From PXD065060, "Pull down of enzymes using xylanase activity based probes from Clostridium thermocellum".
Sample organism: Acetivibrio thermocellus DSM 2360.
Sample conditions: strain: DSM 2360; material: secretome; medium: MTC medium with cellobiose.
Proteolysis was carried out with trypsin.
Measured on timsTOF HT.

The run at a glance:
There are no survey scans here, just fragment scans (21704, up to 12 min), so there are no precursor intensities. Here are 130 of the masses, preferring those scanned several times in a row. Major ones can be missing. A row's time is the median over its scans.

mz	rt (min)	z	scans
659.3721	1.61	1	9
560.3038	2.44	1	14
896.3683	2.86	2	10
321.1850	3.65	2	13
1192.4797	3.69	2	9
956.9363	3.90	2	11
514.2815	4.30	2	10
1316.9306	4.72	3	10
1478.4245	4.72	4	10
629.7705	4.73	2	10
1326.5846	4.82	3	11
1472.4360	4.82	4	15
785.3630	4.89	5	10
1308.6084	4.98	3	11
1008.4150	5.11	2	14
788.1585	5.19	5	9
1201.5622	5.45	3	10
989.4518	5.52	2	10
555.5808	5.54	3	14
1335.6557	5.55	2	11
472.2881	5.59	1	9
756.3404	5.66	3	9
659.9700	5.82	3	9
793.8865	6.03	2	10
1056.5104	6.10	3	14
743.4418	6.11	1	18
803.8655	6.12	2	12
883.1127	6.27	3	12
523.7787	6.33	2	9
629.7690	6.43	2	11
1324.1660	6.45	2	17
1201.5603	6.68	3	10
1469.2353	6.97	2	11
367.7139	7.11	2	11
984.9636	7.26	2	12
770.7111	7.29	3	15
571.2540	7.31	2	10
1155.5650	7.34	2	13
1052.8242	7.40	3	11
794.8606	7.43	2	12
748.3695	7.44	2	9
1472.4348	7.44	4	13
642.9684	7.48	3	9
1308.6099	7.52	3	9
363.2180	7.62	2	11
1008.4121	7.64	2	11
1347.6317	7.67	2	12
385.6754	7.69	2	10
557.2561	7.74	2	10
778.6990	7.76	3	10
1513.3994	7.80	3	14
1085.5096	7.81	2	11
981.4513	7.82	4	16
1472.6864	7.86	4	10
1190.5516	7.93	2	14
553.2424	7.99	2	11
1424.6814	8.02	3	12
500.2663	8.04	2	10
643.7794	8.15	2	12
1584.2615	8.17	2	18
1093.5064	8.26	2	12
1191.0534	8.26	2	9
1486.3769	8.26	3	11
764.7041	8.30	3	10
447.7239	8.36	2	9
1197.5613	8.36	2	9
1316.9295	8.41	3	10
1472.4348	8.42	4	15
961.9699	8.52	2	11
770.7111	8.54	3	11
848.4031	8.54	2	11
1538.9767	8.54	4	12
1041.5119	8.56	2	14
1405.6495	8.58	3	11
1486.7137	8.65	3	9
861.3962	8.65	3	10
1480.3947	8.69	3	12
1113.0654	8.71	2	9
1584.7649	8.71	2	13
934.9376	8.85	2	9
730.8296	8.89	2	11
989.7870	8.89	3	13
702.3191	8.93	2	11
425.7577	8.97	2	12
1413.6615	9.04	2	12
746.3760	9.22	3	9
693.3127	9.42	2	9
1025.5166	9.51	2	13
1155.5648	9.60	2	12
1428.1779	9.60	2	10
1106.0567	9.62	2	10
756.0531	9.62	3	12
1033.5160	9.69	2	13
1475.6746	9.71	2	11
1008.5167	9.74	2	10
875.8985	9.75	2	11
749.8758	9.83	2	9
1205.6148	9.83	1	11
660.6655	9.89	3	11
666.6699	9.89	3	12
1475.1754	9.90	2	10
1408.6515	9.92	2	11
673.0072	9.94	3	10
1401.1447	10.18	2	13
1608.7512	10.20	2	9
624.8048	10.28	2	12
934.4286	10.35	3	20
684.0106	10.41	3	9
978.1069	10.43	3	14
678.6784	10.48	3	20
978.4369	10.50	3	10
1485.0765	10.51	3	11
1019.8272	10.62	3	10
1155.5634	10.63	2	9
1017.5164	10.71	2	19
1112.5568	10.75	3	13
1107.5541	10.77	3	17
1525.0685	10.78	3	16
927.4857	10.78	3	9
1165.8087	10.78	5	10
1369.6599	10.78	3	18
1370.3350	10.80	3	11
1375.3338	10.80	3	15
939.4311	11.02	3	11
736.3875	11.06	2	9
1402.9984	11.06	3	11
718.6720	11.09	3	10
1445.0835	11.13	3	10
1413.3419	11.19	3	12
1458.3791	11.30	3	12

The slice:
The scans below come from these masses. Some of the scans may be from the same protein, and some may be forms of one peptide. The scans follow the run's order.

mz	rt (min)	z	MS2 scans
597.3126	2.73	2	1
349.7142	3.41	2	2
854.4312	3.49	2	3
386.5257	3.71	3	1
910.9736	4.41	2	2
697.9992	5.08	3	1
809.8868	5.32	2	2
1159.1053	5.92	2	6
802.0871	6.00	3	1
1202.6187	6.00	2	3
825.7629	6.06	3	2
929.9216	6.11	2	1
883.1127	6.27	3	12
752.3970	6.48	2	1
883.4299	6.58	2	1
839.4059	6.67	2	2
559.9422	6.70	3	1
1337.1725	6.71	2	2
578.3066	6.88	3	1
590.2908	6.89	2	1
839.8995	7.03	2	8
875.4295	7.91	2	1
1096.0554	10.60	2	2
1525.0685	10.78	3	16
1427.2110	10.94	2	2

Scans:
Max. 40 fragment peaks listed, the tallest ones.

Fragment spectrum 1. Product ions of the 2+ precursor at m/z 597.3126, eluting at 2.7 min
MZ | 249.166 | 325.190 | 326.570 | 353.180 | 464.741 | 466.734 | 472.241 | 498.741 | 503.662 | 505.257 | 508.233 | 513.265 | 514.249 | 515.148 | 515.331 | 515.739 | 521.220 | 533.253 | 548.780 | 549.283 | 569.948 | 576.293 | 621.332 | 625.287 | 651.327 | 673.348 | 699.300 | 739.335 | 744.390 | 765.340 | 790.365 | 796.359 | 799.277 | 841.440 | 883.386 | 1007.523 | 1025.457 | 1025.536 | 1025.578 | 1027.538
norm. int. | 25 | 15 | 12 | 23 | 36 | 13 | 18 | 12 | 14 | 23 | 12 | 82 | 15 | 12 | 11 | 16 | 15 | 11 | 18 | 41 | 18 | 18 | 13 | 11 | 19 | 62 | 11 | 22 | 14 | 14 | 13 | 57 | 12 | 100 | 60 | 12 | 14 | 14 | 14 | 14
Ions assigned:
y4: 505.26
y5 +A: 576.29
y6 +P: 673.35
y7 +A: 744.39
y8 +P: 841.44
y9(2+) +S: 464.74
y10 +P: 1025.54
y10(2+): 513.27
y11(2+) +A: 548.78
b4: 353.18
y10-H2O: 1007.52
First choice: PAPSPAPAQETK, probability 0.99

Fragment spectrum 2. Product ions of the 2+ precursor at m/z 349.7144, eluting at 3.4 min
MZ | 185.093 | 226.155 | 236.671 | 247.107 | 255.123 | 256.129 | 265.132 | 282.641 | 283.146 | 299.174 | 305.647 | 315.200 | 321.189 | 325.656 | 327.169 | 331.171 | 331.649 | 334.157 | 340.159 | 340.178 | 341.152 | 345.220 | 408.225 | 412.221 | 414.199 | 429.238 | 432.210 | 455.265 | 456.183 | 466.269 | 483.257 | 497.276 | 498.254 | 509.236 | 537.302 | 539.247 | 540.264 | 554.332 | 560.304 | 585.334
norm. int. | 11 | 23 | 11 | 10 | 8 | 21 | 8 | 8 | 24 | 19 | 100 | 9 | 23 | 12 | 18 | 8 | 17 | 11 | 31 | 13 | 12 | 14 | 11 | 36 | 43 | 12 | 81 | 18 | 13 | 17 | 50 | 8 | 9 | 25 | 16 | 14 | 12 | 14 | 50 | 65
Ions assigned: none
First choice: no reliable match

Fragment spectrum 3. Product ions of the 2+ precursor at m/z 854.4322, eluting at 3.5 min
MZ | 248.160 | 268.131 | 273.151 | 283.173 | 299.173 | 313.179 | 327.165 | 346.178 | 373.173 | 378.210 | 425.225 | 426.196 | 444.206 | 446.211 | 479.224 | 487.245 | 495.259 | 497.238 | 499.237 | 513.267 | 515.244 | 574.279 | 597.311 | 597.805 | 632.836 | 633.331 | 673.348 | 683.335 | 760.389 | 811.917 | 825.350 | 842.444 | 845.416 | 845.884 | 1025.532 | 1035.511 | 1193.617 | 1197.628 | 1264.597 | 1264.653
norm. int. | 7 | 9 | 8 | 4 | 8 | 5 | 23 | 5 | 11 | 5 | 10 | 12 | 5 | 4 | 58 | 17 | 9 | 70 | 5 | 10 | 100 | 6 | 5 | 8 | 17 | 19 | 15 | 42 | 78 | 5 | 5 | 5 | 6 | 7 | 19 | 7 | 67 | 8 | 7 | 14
Against scan 1, the neutral mass is about 514.24 Da heavier. Shared peaks include scan 1's y6, y10 and y10(2+).
Ions assigned:
y2 +TK: 248.16
y6: 673.35
y10: 1025.53
y10(2+): 513.27
y12 +PA: 1193.62
y12(2+): 597.31
y13 +A: 1264.65
y13(2+): 632.84
y16(2+) +PSA: 760.39
b4: 373.17
b5 +A: 444.21
b6 +A: 515.24
b8 +PA: 683.34
b12: 1035.51
y4-H2O: 487.25
b3-H2O: 268.13
b5-H2O: 426.20
b6-H2O: 497.24
parent-H2O(2+): 845.42
PSAA internal: 327.17
PSAAPA internal: 495.26
First choice: STPSAAPAPSPAPAQETK, probability 0.90

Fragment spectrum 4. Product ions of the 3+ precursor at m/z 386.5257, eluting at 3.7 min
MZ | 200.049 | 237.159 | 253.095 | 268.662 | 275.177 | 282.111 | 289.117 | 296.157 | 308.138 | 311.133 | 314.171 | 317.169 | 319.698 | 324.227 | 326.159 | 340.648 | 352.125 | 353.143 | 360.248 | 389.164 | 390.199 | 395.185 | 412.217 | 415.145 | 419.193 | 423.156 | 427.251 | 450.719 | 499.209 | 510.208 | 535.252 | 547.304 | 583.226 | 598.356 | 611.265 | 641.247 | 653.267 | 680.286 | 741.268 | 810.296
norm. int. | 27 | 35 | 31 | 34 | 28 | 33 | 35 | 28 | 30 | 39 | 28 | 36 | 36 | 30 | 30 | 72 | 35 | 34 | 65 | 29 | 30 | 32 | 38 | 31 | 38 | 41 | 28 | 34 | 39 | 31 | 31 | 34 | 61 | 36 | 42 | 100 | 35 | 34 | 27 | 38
Ions assigned:
y5: 547.30
y8(2+) +HDT: 450.72
b3 +AWH: 395.19
b4 +D: 510.21
b5 +T: 611.27
y9-NH3(2+): 535.25
b6-H2O: 680.29
b6-H2O(2+): 340.65
EAI-H2O internal: 296.16
EAI internal: 314.17
TSEA internal: 389.16
First choice: AWHDTSEAIK, probability 0.90

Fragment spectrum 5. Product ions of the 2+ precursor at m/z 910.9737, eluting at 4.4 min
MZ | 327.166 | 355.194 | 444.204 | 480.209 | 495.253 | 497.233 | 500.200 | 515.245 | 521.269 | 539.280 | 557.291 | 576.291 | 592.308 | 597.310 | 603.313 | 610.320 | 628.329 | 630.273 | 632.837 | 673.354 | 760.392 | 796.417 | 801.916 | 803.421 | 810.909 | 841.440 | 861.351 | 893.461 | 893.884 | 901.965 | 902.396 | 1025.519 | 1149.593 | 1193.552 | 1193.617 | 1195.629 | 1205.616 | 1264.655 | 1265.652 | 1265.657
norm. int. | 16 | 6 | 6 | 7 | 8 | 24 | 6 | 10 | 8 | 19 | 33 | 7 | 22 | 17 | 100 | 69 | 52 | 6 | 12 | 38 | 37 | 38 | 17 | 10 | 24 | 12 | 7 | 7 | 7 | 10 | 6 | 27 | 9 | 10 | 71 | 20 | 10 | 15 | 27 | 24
Against scan 3, this peptide measures about 113.08 Da heavier. Recurring here: scan 3's y6, y10, y12, y12(2+), y13, y13(2+) and y16(2+). Moved by the same mass: that scan's b5 to 557.29 (b6 here), b6 to 628.33 (b7 here), b8 to 796.42 (b9 here).
Ions assigned:
y5: 576.29
y6 +P: 673.35
y8 +PA: 841.44
y10 +PS: 1025.52
y12 +PA: 1193.62
y12(2+): 597.31
y13 +A: 1264.66
y13(2+): 632.84
y16(2+) +PSA: 760.39
y17(2+) +T: 810.91
b6: 557.29
b7 +A: 628.33
b9 +PA: 796.42
b10 +P: 893.46
y17-H2O(2+): 801.92
b6-H2O: 539.28
b7-H2O: 610.32
parent-H2O(2+): 901.97
PSAA internal: 327.17
PSAAPA internal: 495.25
PAPSPA internal: 521.27
First choice: LSTPSAAPAPSPAPAQETK, probability 0.99

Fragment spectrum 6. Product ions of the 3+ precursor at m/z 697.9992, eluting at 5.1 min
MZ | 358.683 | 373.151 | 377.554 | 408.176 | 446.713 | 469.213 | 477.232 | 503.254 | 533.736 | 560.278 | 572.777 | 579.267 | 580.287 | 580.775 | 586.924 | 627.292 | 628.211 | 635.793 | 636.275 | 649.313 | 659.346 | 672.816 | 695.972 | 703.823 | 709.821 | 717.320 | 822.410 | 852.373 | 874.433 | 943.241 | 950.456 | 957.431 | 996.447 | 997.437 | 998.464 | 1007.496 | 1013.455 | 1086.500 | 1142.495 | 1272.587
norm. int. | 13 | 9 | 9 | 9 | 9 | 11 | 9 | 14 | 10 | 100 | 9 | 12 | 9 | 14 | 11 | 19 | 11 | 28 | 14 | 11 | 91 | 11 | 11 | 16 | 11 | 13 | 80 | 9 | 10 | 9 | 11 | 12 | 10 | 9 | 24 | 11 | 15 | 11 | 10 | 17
Ions assigned:
y5: 503.25
y6 +G: 560.28
y7 +V: 659.35
y8 +Y: 822.41
y9 +Q: 950.46
b10: 1142.50
b11(2+) +Q: 635.79
b12(2+) +Y: 717.32
b8-NH3: 852.37
First choice: NAHSATTWSWQYVGGAEAR, probability 0.40

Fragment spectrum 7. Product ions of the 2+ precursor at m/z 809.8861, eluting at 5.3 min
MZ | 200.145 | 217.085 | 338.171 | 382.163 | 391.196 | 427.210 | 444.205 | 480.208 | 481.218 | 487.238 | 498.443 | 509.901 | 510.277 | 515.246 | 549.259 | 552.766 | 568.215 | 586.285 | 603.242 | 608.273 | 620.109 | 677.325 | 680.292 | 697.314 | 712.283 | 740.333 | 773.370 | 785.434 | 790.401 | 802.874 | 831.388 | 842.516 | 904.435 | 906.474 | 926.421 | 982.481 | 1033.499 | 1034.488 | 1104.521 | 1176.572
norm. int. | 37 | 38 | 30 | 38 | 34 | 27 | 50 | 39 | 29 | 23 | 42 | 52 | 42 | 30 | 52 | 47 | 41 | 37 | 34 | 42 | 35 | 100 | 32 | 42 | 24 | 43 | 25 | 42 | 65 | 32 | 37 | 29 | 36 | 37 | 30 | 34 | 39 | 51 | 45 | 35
Ions assigned:
y3 +ESR: 391.20
y5 +AS: 549.26
y6 +Q: 677.33
y7 +L: 790.40
y8 +N: 904.44
y9 +E: 1033.50
y10 +A: 1104.52
y10(2+): 552.77
b4: 444.21
b5 +A: 515.25
b6 +A: 586.29
y7-NH3: 773.37
b7-H2O: 697.31
First choice: NLDTAAENLQASESR, probability 0.99

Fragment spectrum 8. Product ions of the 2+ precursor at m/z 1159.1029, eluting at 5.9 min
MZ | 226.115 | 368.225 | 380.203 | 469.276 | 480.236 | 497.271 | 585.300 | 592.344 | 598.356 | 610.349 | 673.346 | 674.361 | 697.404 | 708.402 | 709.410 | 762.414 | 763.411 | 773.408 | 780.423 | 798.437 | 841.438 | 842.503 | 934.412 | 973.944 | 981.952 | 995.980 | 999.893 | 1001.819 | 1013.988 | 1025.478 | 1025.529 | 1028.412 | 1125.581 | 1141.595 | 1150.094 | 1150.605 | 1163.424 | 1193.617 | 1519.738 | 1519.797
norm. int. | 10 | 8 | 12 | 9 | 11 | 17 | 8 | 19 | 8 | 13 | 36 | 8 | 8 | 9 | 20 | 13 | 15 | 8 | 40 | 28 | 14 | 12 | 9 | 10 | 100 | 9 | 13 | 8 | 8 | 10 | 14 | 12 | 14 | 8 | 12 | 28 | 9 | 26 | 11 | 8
Against scan 5, the neutral mass is about 496.26 Da heavier. The peaks in common include scan 5's y6, y8, y10 and y12.
Ions assigned:
y6: 673.35
y8 +PA: 841.44
y10 +PS: 1025.53
y12 +PA: 1193.62
y16: 1519.80
b5: 497.27
b6 +L: 610.35
b8 +ST: 798.44
b5-NH3: 480.24
b6-H2O: 592.34
b8-H2O: 780.42
a5: 469.28
parent-H2O(2+): 1150.09
parent-NH3(2+): 1150.61
First choice: APQVTLSTPSAAPAPSPAPAQETK, probability 0.90

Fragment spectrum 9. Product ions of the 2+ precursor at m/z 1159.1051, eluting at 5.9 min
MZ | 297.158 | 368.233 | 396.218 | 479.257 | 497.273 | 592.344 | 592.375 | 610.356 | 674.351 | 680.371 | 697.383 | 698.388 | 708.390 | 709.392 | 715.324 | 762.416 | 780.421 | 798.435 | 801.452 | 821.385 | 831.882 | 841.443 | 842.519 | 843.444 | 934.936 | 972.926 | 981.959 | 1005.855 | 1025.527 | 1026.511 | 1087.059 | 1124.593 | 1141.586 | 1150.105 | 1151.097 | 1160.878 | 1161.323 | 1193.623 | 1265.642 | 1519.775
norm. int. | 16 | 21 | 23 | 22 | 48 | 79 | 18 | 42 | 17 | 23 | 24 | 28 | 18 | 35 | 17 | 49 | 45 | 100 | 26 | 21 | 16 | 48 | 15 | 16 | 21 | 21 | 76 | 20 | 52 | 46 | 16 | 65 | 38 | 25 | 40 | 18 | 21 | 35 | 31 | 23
The same precursor as scan 8 and at about the same time. Shared peaks include scan 8's b5, b6, b8, y8, y10, y12 and y16.
Ions assigned:
y8: 841.44
y10 +PS: 1025.53
y12 +PA: 1193.62
y16: 1519.78
b3 +APQ: 297.16
b4 +V: 396.22
b5 +T: 497.27
b6 +L: 610.36
b7 +S: 697.38
b8 +T: 798.44
b12: 1124.59
b5-H2O: 479.26
b6-H2O: 592.34
b7-NH3: 680.37
b8-H2O: 780.42
parent-H2O(2+): 1150.11
First choice: APQVTLSTPSAAPAPSPAPAQETK, probability 0.90

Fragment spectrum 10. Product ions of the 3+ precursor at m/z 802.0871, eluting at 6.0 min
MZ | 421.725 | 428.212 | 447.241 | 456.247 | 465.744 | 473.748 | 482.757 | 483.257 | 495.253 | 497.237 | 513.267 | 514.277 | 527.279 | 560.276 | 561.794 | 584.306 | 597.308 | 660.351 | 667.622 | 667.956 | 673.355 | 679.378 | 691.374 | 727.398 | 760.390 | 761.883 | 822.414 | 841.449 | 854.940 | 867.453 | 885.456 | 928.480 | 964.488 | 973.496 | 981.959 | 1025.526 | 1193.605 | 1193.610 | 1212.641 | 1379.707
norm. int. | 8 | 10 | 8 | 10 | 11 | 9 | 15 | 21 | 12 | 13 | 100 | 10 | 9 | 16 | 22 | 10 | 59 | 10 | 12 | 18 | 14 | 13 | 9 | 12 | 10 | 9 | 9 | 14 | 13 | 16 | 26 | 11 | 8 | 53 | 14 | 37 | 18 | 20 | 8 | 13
Compared with scan 9, this peptide measures about 87.04 Da heavier. Recurring here: scan 9's y8, y10 and y12. Moved by the same mass: that scan's b4 to 483.26 (b5 here), b5 to 584.31 (b6 here).
Ions assigned:
y6: 673.36
y8 +PA: 841.45
y9 +S: 928.48
y10 +P: 1025.53
y10(2+): 513.27
y12 +PA: 1193.61
y12(2+): 597.31
y16(2+): 760.39
b5: 483.26
b6 +T: 584.31
b9 +LST: 885.46
b15: 1379.71
b7-H2O: 679.38
b9-H2O: 867.45
PSAAPA internal: 495.25
First choice: SAPQVTLSTPSAAPAPSPAPAQETK, probability 0.90

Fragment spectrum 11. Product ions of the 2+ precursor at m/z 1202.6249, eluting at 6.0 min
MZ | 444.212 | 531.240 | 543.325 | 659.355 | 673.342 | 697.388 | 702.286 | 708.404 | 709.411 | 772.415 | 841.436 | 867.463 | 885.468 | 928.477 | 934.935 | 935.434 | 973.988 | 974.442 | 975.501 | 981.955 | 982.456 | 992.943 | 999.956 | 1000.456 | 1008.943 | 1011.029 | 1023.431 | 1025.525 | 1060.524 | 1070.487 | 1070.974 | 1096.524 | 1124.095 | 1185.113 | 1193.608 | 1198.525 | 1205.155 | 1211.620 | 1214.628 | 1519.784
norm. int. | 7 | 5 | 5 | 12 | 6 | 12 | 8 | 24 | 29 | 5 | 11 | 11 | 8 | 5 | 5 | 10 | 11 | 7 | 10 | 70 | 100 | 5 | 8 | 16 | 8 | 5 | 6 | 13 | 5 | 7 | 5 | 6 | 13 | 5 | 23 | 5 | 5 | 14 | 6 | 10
Same neutral mass as scan 10, in a different charge state and at about the same time. Shared peaks include that scan's b9, y6, y8, y9, y10 and y12.
Ions assigned:
y6: 673.34
y8 +PA: 841.44
y9 +S: 928.48
y10 +P: 1025.53
y12 +PA: 1193.61
y16: 1519.78
y21(2+): 1011.03
b7: 697.39
b9 +ST: 885.47
b13: 1211.62
y14-H2O(2+): 659.36
b9-H2O: 867.46
First choice: SAPQVTLSTPSAAPAPSPAPAQETK, probability 0.90

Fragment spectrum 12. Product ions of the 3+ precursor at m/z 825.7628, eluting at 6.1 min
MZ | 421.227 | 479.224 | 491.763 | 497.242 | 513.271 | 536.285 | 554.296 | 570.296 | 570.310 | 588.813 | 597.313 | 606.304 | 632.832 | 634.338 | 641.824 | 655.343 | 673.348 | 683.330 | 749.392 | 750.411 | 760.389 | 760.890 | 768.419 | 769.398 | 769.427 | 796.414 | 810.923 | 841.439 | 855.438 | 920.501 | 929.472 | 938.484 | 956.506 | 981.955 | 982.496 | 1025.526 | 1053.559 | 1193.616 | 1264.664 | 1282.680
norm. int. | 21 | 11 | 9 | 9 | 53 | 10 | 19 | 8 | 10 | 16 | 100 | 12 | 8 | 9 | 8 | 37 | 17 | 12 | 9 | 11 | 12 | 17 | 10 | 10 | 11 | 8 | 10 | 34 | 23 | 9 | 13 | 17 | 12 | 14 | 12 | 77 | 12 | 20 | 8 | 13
Against scan 10, the neutral mass is about 71.03 Da heavier. Shared peaks include that scan's y6, y8, y10, y10(2+), y12, y12(2+) and y16(2+). Moved by the same mass: scan 10's b5 to 554.30 (b6 here), b6 to 655.34 (b7 here).
Ions assigned:
y6: 673.35
y8 +PA: 841.44
y8(2+): 421.23
y10 +PS: 1025.53
y10(2+): 513.27
y12 +PA: 1193.62
y12(2+): 597.31
y13 +A: 1264.66
y13(2+): 632.83
y16(2+) +PSA: 760.39
y17(2+) +T: 810.92
y23(3+): 749.39
b6: 554.30
b7 +T: 655.34
b8 +L: 768.42
b10 +ST: 956.51
b11 +P: 1053.56
b14 +SAA: 1282.68
b6-H2O: 536.29
b8-H2O: 750.41
b10-H2O: 938.48
y16(2+)+i: 760.89
First choice: ASAPQVTLSTPSAAPAPSPAPAQETK, probability 0.90

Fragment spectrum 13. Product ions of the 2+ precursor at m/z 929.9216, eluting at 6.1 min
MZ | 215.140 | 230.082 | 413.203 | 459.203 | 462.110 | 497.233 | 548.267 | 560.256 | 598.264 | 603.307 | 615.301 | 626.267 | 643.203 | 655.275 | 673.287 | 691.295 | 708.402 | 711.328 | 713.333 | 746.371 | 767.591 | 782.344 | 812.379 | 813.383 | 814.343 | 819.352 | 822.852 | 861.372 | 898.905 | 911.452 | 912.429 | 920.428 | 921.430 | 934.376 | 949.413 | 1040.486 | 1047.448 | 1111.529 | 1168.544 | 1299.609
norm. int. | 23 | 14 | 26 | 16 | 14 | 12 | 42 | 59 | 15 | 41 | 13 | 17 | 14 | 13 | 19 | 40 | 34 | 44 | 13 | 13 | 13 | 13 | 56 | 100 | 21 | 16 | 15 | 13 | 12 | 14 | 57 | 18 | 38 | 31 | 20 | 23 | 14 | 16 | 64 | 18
Ions assigned:
y5: 548.27
y6 +Y: 711.33
y7 +T: 812.38
y8 +V: 911.45
y9 +E: 1040.49
y10 +A: 1111.53
y11 +G: 1168.54
y12 +M: 1299.61
y15(2+) +SEE: 822.85
b2 +TI: 215.14
b5 +SEE: 560.26
b6 +M: 691.30
b8 +GA: 819.35
b10 +EV: 1047.45
y15-NH3(2+): 814.34
b4-H2O: 413.20
b6-H2O: 673.29
First choice: TISEEMGAEVTYNDATK, probability 0.99

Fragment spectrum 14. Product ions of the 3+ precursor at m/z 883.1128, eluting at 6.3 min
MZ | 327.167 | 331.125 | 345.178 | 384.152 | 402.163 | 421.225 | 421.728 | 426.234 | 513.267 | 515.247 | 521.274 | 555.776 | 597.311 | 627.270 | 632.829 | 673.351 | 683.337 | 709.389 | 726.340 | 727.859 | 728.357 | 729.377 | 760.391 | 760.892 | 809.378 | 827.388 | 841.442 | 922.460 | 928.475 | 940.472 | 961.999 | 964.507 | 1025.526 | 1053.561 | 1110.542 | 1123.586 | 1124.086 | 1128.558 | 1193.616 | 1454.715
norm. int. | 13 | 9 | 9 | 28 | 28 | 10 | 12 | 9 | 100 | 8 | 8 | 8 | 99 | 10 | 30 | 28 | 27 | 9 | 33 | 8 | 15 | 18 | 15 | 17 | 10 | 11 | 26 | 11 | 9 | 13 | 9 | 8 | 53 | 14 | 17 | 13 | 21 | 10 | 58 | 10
Compared with scan 12, the neutral mass is about 172.05 Da heavier. The peaks in common include that scan's y8, y8(2+), y10, y10(2+), y12, y12(2+), y13(2+) and y16(2+). Shifted by that mass: scan 12's b6 to 726.34 (b8 here), b7 to 827.39 (b9 here), b8 to 940.47 (b10 here), b10 to 1128.56 (b12 here), b14 to 1454.72 (b16 here).
Ions assigned:
y6: 673.35
y8 +PA: 841.44
y8(2+): 421.23
y9 +S: 928.48
y10 +P: 1025.53
y10(2+): 513.27
y12 +PA: 1193.62
y12(2+): 597.31
y13(2+) +A: 632.83
y16(2+) +PSA: 760.39
y23(2+): 1123.59
b4: 331.13
b5 +A: 402.16
b7 +PQ: 627.27
b8 +V: 726.34
b9 +T: 827.39
b10 +L: 940.47
b12 +ST: 1128.56
b16: 1454.72
b5-H2O: 384.15
b9-H2O: 809.38
b10-H2O: 922.46
b12-H2O: 1110.54
ASAP internal: 327.17
PQVT internal: 426.23
PAPSPA internal: 521.27
y16(2+)+i: 760.89
y23(2+)+i: 1124.09
First choice: DGASAPQVTLSTPSAAPAPSPAPAQETK, probability 0.90

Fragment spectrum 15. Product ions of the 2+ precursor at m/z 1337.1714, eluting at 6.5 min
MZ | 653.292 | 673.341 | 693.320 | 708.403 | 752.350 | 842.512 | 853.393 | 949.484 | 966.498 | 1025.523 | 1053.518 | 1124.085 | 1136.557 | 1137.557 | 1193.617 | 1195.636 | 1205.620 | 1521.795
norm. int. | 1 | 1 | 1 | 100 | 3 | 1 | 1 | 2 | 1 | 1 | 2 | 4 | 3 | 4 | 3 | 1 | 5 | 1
Ions assigned:
y6: 673.34
y10: 1025.52
y12 +PA: 1193.62
b7: 653.29
b8 +V: 752.35
b9 +T: 853.39
b10 +L: 966.50
b11 +S: 1053.52
b12-H2O: 1136.56
b12-NH3: 1137.56
First choice: (+26)-DGASAPQVTLSTPSAAPAPSPAPAQETK, probability 0.35

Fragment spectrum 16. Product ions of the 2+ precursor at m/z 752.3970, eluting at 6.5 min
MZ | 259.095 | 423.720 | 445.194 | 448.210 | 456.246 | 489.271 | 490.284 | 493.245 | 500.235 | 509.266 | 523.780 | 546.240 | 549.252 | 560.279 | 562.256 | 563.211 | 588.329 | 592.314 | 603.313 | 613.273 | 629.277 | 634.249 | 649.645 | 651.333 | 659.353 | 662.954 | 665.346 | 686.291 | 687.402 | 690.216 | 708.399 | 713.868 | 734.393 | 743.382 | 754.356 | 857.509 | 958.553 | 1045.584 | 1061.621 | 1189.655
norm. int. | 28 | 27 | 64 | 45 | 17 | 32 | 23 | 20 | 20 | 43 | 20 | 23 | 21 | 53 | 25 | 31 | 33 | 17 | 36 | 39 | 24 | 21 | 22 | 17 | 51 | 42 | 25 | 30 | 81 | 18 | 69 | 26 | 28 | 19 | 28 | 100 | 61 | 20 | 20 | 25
Ions assigned:
y4: 489.27
y5 +V: 588.33
y6 +V: 687.40
y8 +GI: 857.51
y9 +T: 958.55
y12(2+) +EET: 659.35
b4: 445.19
b5 +T: 546.24
b6-H2O: 629.28
b7-H2O: 686.29
parent-H2O(2+): 743.38
First choice: SVEETTGIVVNEVK, probability 0.99

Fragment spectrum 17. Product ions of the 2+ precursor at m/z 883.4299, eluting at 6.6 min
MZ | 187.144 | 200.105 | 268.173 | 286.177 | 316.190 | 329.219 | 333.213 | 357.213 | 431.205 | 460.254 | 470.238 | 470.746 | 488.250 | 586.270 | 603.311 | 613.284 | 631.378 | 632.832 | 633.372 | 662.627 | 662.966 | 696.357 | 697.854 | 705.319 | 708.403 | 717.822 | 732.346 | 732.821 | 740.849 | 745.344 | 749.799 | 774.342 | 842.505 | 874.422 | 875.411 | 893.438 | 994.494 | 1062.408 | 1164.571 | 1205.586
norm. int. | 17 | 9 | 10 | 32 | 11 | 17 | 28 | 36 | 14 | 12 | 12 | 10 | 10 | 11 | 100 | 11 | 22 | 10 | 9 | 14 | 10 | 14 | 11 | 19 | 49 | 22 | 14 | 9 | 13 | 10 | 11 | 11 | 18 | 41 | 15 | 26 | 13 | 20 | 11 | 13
Ions assigned:
y3 +SVK: 333.21
y6 +QGL: 631.38
y8 +DM(ox): 893.44
y13(2+): 705.32
y14(2+) +A: 740.85
b3 +ATL: 286.18
b4 +A: 357.21
b5 +M: 488.25
b8 +DGN: 774.34
y3-NH3: 316.19
b5-H2O: 470.24
a4: 329.22
parent-H2O(2+): 874.42
First choice: ATLAMDGNVDM(ox)QGLSVK, probability 0.90

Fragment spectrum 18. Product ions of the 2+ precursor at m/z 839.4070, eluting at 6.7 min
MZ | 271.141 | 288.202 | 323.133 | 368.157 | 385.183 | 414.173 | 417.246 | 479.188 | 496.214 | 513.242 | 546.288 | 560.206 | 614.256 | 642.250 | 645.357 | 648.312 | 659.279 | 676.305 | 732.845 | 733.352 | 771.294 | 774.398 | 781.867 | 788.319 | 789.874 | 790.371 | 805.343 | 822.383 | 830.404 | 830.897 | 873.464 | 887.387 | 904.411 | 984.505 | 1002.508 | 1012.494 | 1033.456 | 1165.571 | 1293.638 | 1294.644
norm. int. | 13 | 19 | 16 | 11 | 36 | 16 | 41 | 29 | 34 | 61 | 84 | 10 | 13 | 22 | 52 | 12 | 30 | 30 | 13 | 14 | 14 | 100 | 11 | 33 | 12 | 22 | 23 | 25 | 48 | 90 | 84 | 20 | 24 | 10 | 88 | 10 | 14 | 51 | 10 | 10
Ions assigned:
y2 +IR: 288.20
y3 +E: 417.25
y4 +E: 546.29
y5 +V: 645.36
y6 +E: 774.40
y7 +V: 873.46
y8 +E: 1002.51
y9 +Y: 1165.57
y10 +Q: 1293.64
y12(2+) +GN: 732.85
y13(2+) +N: 789.87
b3 +VNG: 271.14
b4 +N: 385.18
b5 +Q: 513.24
b6 +Y: 676.31
b7 +E: 805.34
b8 +V: 904.41
b9 +E: 1033.46
y8-H2O: 984.51
b4-NH3: 368.16
b5-NH3: 496.21
b6-NH3: 659.28
b7-NH3: 788.32
b8-NH3: 887.39
a6: 648.31
parent-H2O(2+): 830.40
parent-NH3(2+): 830.90
NGNQ internal: 414.17
y12(2+)+i: 733.35
y13(2+)+i: 790.37
y10+i: 1294.64
First choice: VNGNQYEVEVEEIR, probability 0.99

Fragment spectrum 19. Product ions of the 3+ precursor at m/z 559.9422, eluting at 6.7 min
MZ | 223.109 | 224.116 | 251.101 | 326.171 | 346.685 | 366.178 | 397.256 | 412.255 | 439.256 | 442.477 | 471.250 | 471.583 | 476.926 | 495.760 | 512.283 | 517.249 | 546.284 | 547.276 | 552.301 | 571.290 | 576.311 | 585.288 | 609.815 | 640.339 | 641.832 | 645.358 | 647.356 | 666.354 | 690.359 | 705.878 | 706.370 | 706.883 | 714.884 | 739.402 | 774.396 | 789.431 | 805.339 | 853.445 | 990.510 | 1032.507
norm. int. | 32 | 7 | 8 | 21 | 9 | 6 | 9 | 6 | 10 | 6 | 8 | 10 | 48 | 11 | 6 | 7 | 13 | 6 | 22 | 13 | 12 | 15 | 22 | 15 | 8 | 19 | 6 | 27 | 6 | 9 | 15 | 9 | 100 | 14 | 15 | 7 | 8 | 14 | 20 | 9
The same neutral mass as scan 18, at another charge and at about the same time. Recurring here: that scan's b7, y4, y5 and y6.
Ions assigned:
y4: 546.28
y5 +V: 645.36
y6 +E: 774.40
b7: 805.34
First choice: VNGNQYEVEVEEIR, probability 0.90

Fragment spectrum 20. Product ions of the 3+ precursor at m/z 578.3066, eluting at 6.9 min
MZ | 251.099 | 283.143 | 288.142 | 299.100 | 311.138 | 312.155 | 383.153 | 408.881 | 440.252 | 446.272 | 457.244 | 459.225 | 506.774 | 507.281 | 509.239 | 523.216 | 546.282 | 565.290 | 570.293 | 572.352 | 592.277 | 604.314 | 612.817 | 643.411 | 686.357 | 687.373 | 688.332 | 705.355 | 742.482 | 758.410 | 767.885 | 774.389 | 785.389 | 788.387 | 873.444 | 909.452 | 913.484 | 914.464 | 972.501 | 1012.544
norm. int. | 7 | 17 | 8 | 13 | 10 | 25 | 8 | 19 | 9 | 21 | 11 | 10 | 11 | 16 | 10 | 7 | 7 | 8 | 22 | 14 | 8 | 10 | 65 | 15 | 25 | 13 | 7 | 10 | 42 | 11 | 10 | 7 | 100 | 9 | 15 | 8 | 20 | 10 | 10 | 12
Ions assigned:
y6: 688.33
y7 +P: 785.39
y8 +K: 913.48
y8(2+): 457.24
y9 +V: 1012.54
y9(2+): 506.77
y11(2+) +PD: 612.82
y12(2+) +F: 686.36
y13(2+) +Y: 767.89
y11-NH3(2+): 604.31
YF-CO internal: 283.14
YF internal: 311.14
PDV internal: 312.16
FPDV internal: 459.23
YFPD internal: 523.22
First choice: VVYFPDVKPENVNGR, probability 0.99

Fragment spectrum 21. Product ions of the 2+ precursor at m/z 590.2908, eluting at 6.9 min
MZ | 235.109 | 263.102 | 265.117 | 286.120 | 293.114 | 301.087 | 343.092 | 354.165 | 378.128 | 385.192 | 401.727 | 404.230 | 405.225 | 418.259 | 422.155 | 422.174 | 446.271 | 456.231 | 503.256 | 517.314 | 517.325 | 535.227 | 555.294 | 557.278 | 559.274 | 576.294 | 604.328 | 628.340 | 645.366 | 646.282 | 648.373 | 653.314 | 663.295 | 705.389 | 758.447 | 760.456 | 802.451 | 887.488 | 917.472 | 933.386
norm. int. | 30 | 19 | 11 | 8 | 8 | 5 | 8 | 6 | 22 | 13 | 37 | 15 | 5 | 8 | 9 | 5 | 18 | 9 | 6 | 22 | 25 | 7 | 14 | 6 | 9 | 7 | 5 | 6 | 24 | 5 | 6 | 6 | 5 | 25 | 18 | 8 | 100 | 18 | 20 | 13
Ions assigned:
y4: 418.26
y6 +MV: 648.37
y7 +G: 705.39
y8 +P: 802.45
y8(2+): 401.73
y9 +D: 917.47
b2 +DF: 263.10
b3 +D: 378.13
a2: 235.11
PGM internal: 286.12
PGMV internal: 385.19
PGMVAV internal: 555.29
First choice: DFDPGMVAVTK, probability 0.99
Likely also present: YEELQITAGR (2+, m/z 590.30): b2 293.11, b3 422.16, y6 645.37, b5 663.30, y7 758.45, y8 887.49

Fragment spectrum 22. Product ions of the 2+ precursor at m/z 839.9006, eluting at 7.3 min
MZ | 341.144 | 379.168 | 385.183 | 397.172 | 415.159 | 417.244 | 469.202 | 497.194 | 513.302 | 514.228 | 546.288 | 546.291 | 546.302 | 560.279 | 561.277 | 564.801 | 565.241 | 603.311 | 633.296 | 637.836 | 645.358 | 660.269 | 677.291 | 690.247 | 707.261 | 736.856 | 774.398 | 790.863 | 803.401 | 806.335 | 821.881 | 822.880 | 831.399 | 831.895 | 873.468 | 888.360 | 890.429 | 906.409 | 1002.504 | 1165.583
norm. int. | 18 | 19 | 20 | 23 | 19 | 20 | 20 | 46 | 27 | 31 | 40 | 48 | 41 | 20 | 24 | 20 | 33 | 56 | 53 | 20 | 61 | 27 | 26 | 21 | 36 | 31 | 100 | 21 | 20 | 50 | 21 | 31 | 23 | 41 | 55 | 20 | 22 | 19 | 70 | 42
Relative to scan 19, the neutral mass is about 0.98 Da heavier. Shared peaks include scan 19's y4, y5 and y6. Shifted by that mass: scan 19's b7 to 806.34.
Ions assigned:
y3 +EIR: 417.24
y4 +E: 546.29
y5 +V: 645.36
y6 +E: 774.40
y7 +V: 873.47
y8 +E: 1002.50
y9 +Y: 1165.58
b5: 514.23
b6 +Y: 677.29
b7 +E: 806.34
b5-NH3: 497.19
b6-NH3: 660.27
b8-NH3: 888.36
parent-NH3(2+): 831.40
N(deam)GNQ internal: 415.16
parent-NH3(2+)+i: 831.90
First choice: VN(deam)GNQYEVEVEEIR, probability 0.85; else VNGNQ(deam)YEVEVEEIR, probability 0.05

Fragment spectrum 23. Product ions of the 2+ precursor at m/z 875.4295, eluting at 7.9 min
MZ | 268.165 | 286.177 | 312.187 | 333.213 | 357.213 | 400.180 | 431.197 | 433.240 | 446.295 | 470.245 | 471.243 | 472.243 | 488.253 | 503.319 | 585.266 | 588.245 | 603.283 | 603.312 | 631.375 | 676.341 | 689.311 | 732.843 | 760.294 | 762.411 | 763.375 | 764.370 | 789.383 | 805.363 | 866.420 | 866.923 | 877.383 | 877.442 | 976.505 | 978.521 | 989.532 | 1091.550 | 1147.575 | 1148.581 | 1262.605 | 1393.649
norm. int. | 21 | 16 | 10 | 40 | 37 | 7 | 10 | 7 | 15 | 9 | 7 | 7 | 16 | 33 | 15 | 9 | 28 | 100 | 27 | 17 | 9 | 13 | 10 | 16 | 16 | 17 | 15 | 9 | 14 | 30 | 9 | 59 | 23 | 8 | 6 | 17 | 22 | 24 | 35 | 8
Against scan 17, the neutral mass is about 16.00 Da lighter. Recurring here: scan 17's b3, b4, b5, y3 and y6. Moved by the same mass, divided by the ion's charge: scan 17's y8 to 877.44, y14(2+) to 732.84.
Ions assigned:
y3 +SVK: 333.21
y4 +L: 446.30
y5 +G: 503.32
y6 +Q: 631.38
y7 +M: 762.41
y8 +D: 877.44
y9 +V: 976.51
y11 +GN: 1147.58
y12 +D: 1262.61
y13 +M: 1393.65
y14(2+) +A: 732.84
y15(2+) +L: 789.38
b3 +ATL: 286.18
b4 +A: 357.21
b5 +M: 488.25
b6 +D: 603.28
b3-H2O: 268.17
b5-H2O: 470.25
b6-H2O: 585.27
parent-H2O(2+): 866.42
parent-NH3(2+): 866.92
LAMD internal: 431.20
y11+i: 1148.58
First choice: ATLAMDGNVDMQGLSVK, probability 0.99

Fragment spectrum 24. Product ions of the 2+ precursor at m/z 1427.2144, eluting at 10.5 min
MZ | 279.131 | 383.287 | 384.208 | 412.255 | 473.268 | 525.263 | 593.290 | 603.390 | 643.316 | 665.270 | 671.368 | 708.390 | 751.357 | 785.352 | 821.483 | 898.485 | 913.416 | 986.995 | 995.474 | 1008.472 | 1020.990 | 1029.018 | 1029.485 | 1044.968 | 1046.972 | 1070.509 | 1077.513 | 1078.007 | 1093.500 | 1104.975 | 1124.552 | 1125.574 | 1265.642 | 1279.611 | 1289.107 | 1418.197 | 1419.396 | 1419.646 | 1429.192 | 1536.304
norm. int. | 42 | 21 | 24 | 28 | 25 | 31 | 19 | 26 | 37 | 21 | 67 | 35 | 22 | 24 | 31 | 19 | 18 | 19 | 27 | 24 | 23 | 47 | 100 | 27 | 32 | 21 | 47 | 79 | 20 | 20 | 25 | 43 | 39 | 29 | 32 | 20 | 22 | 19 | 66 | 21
Ions assigned:
y6: 671.37
y8 +LN: 898.49
y22(2+): 1124.55
b8: 913.42
b10 +VL: 1125.57
b4-H2O: 473.27
b6-H2O: 751.36
b12-H2O: 1265.64
parent-H2O(2+): 1418.20
PENLA internal: 525.26
First choice: YITIDYGSVLSAENN(deam)GGISLNPENLAK, probability 0.35; else YITIDYGSVLSAEN(deam)NGGISLNPENLAK, probability 0.10; else YITIDYGSVLSAENNGGISLNPENLAK isolated at M+1, probability 0.10

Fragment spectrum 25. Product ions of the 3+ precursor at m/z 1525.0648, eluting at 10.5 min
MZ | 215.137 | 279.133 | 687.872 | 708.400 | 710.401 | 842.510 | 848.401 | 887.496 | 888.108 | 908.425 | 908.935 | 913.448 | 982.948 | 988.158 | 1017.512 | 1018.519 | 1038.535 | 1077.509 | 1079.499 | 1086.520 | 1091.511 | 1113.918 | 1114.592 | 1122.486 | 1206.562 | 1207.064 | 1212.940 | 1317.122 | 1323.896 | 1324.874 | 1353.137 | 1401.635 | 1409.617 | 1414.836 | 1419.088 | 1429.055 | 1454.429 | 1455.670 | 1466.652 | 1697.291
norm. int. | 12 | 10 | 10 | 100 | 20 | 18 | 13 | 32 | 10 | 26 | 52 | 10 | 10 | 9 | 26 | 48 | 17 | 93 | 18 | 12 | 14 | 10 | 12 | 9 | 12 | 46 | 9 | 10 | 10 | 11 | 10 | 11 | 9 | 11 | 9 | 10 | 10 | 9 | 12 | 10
Ions assigned: none
First choice: unassigned

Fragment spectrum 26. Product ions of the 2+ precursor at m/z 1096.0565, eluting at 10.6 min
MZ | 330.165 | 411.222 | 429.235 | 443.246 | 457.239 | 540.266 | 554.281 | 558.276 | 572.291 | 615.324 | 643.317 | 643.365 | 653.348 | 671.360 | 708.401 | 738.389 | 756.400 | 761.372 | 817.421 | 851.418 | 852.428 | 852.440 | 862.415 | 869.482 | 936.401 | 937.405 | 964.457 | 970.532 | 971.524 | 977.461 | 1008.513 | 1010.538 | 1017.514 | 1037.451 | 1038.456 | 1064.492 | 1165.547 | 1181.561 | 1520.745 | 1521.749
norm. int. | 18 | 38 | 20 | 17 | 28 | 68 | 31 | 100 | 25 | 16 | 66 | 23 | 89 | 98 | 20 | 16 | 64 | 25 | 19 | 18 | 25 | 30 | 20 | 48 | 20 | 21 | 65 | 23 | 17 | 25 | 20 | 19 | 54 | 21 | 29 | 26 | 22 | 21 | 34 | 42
Ions assigned:
y10: 1181.56
y13 +PEI: 1520.75
y14(2+) +L: 817.42
b4: 429.24
b5 +E: 558.28
b6 +L: 671.36
b9 +PEI: 1010.54
b4-H2O: 411.22
b5-H2O: 540.27
b6-H2O: 653.35
a6: 643.37
SIE internal: 330.17
SIEL internal: 443.25
y13+i: 1521.75
First choice: EVSIELPEITEENSFDVLK, probability 0.90

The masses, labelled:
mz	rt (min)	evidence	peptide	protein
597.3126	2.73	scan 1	PAPSPAPAQETK	Biotin/lipoyl attachment domain-containing protein (A3DDA6)
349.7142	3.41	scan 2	not assigned	-
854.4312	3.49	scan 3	STPSAAPAPSPAPAQETK	Biotin/lipoyl attachment domain-containing protein (A3DDA6)
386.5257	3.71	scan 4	AWHDTSEAIK	Alkyl hydroperoxide reductase C (A3DGV4)
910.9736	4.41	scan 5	LSTPSAAPAPSPAPAQETK	Biotin/lipoyl attachment domain-containing protein (A3DDA6)
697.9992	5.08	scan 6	NAHSATTWSWQYVGGAEAR (only a guess)	-
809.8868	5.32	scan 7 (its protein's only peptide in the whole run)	NLDTAAENLQASESR	Flagellin (A3DHL0) (rests on one peptide)
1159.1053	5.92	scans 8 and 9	APQVTLSTPSAAPAPSPAPAQETK	Biotin/lipoyl attachment domain-containing protein (A3DDA6)
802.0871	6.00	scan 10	SAPQVTLSTPSAAPAPSPAPAQETK	Biotin/lipoyl attachment domain-containing protein (A3DDA6)
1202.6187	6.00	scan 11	SAPQVTLSTPSAAPAPSPAPAQETK	Biotin/lipoyl attachment domain-containing protein (A3DDA6)
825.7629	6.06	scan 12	ASAPQVTLSTPSAAPAPSPAPAQETK	Biotin/lipoyl attachment domain-containing protein (A3DDA6)
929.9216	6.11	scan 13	TISEEMGAEVTYNDATK	Copper amine oxidase-like domain-containing protein (A3DGQ2)
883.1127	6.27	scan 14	DGASAPQVTLSTPSAAPAPSPAPAQETK	Biotin/lipoyl attachment domain-containing protein (A3DDA6)
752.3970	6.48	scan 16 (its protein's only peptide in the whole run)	SVEETTGIVVNEVK	Alkaline shock response membrane anchor protein AmaP (A3DDP2) (rests on one peptide)
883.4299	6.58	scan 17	ATLAMDGNVDM(ox)QGLSVK	Copper amine oxidase-like domain-containing protein (A3DGQ2)
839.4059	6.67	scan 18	VNGNQYEVEVEEIR	Biotin/lipoyl attachment domain-containing protein (A3DDA6)
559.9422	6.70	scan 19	VNGNQYEVEVEEIR	Biotin/lipoyl attachment domain-containing protein (A3DDA6)
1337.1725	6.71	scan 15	(+26)-DGASAPQVTLSTPSAAPAPSPAPAQETK (only a guess)	Biotin/lipoyl attachment domain-containing protein (A3DDA6), if the peptide is right
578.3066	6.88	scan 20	VVYFPDVKPENVNGR	Copper amine oxidase-like domain-containing protein (A3DGQ2)
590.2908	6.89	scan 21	DFDPGMVAVTK	Copper amine oxidase-like domain-containing protein (A3DGQ2)
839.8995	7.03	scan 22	VN(deam)GNQYEVEVEEIR (site uncertain)	Biotin/lipoyl attachment domain-containing protein (A3DDA6)
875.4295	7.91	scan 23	ATLAMDGNVDMQGLSVK	Copper amine oxidase-like domain-containing protein (A3DGQ2)
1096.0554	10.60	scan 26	EVSIELPEITEENSFDVLK	Copper amine oxidase-like domain-containing protein (A3DGQ2)
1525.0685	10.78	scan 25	not assigned	-
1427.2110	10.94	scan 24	YITIDYGSVLSAENN(deam)GGISLNPENLAK (only a guess)	Copper amine oxidase-like domain-containing protein (A3DGQ2), if the peptide is right

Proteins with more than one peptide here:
- Scans 1, 3, 5, 8, 9, 10, 11, 12, 14, 18, 19 and 22: 8 peptides of Biotin/lipoyl attachment domain-containing protein (Cthe_0700, A3DDA6). These scans cover residues 8-49 of its 132 residues. Scan 15 may belong here too.
- Scans 13, 17, 20, 21, 23 and 26: 5 peptides of Copper amine oxidase-like domain-containing protein (Cthe_1912, A3DGQ2). These scans cover residues 94-110, 196-206, 373-391, 430-444 and 451-467 of its 535 residues. Scan 24 may belong here too.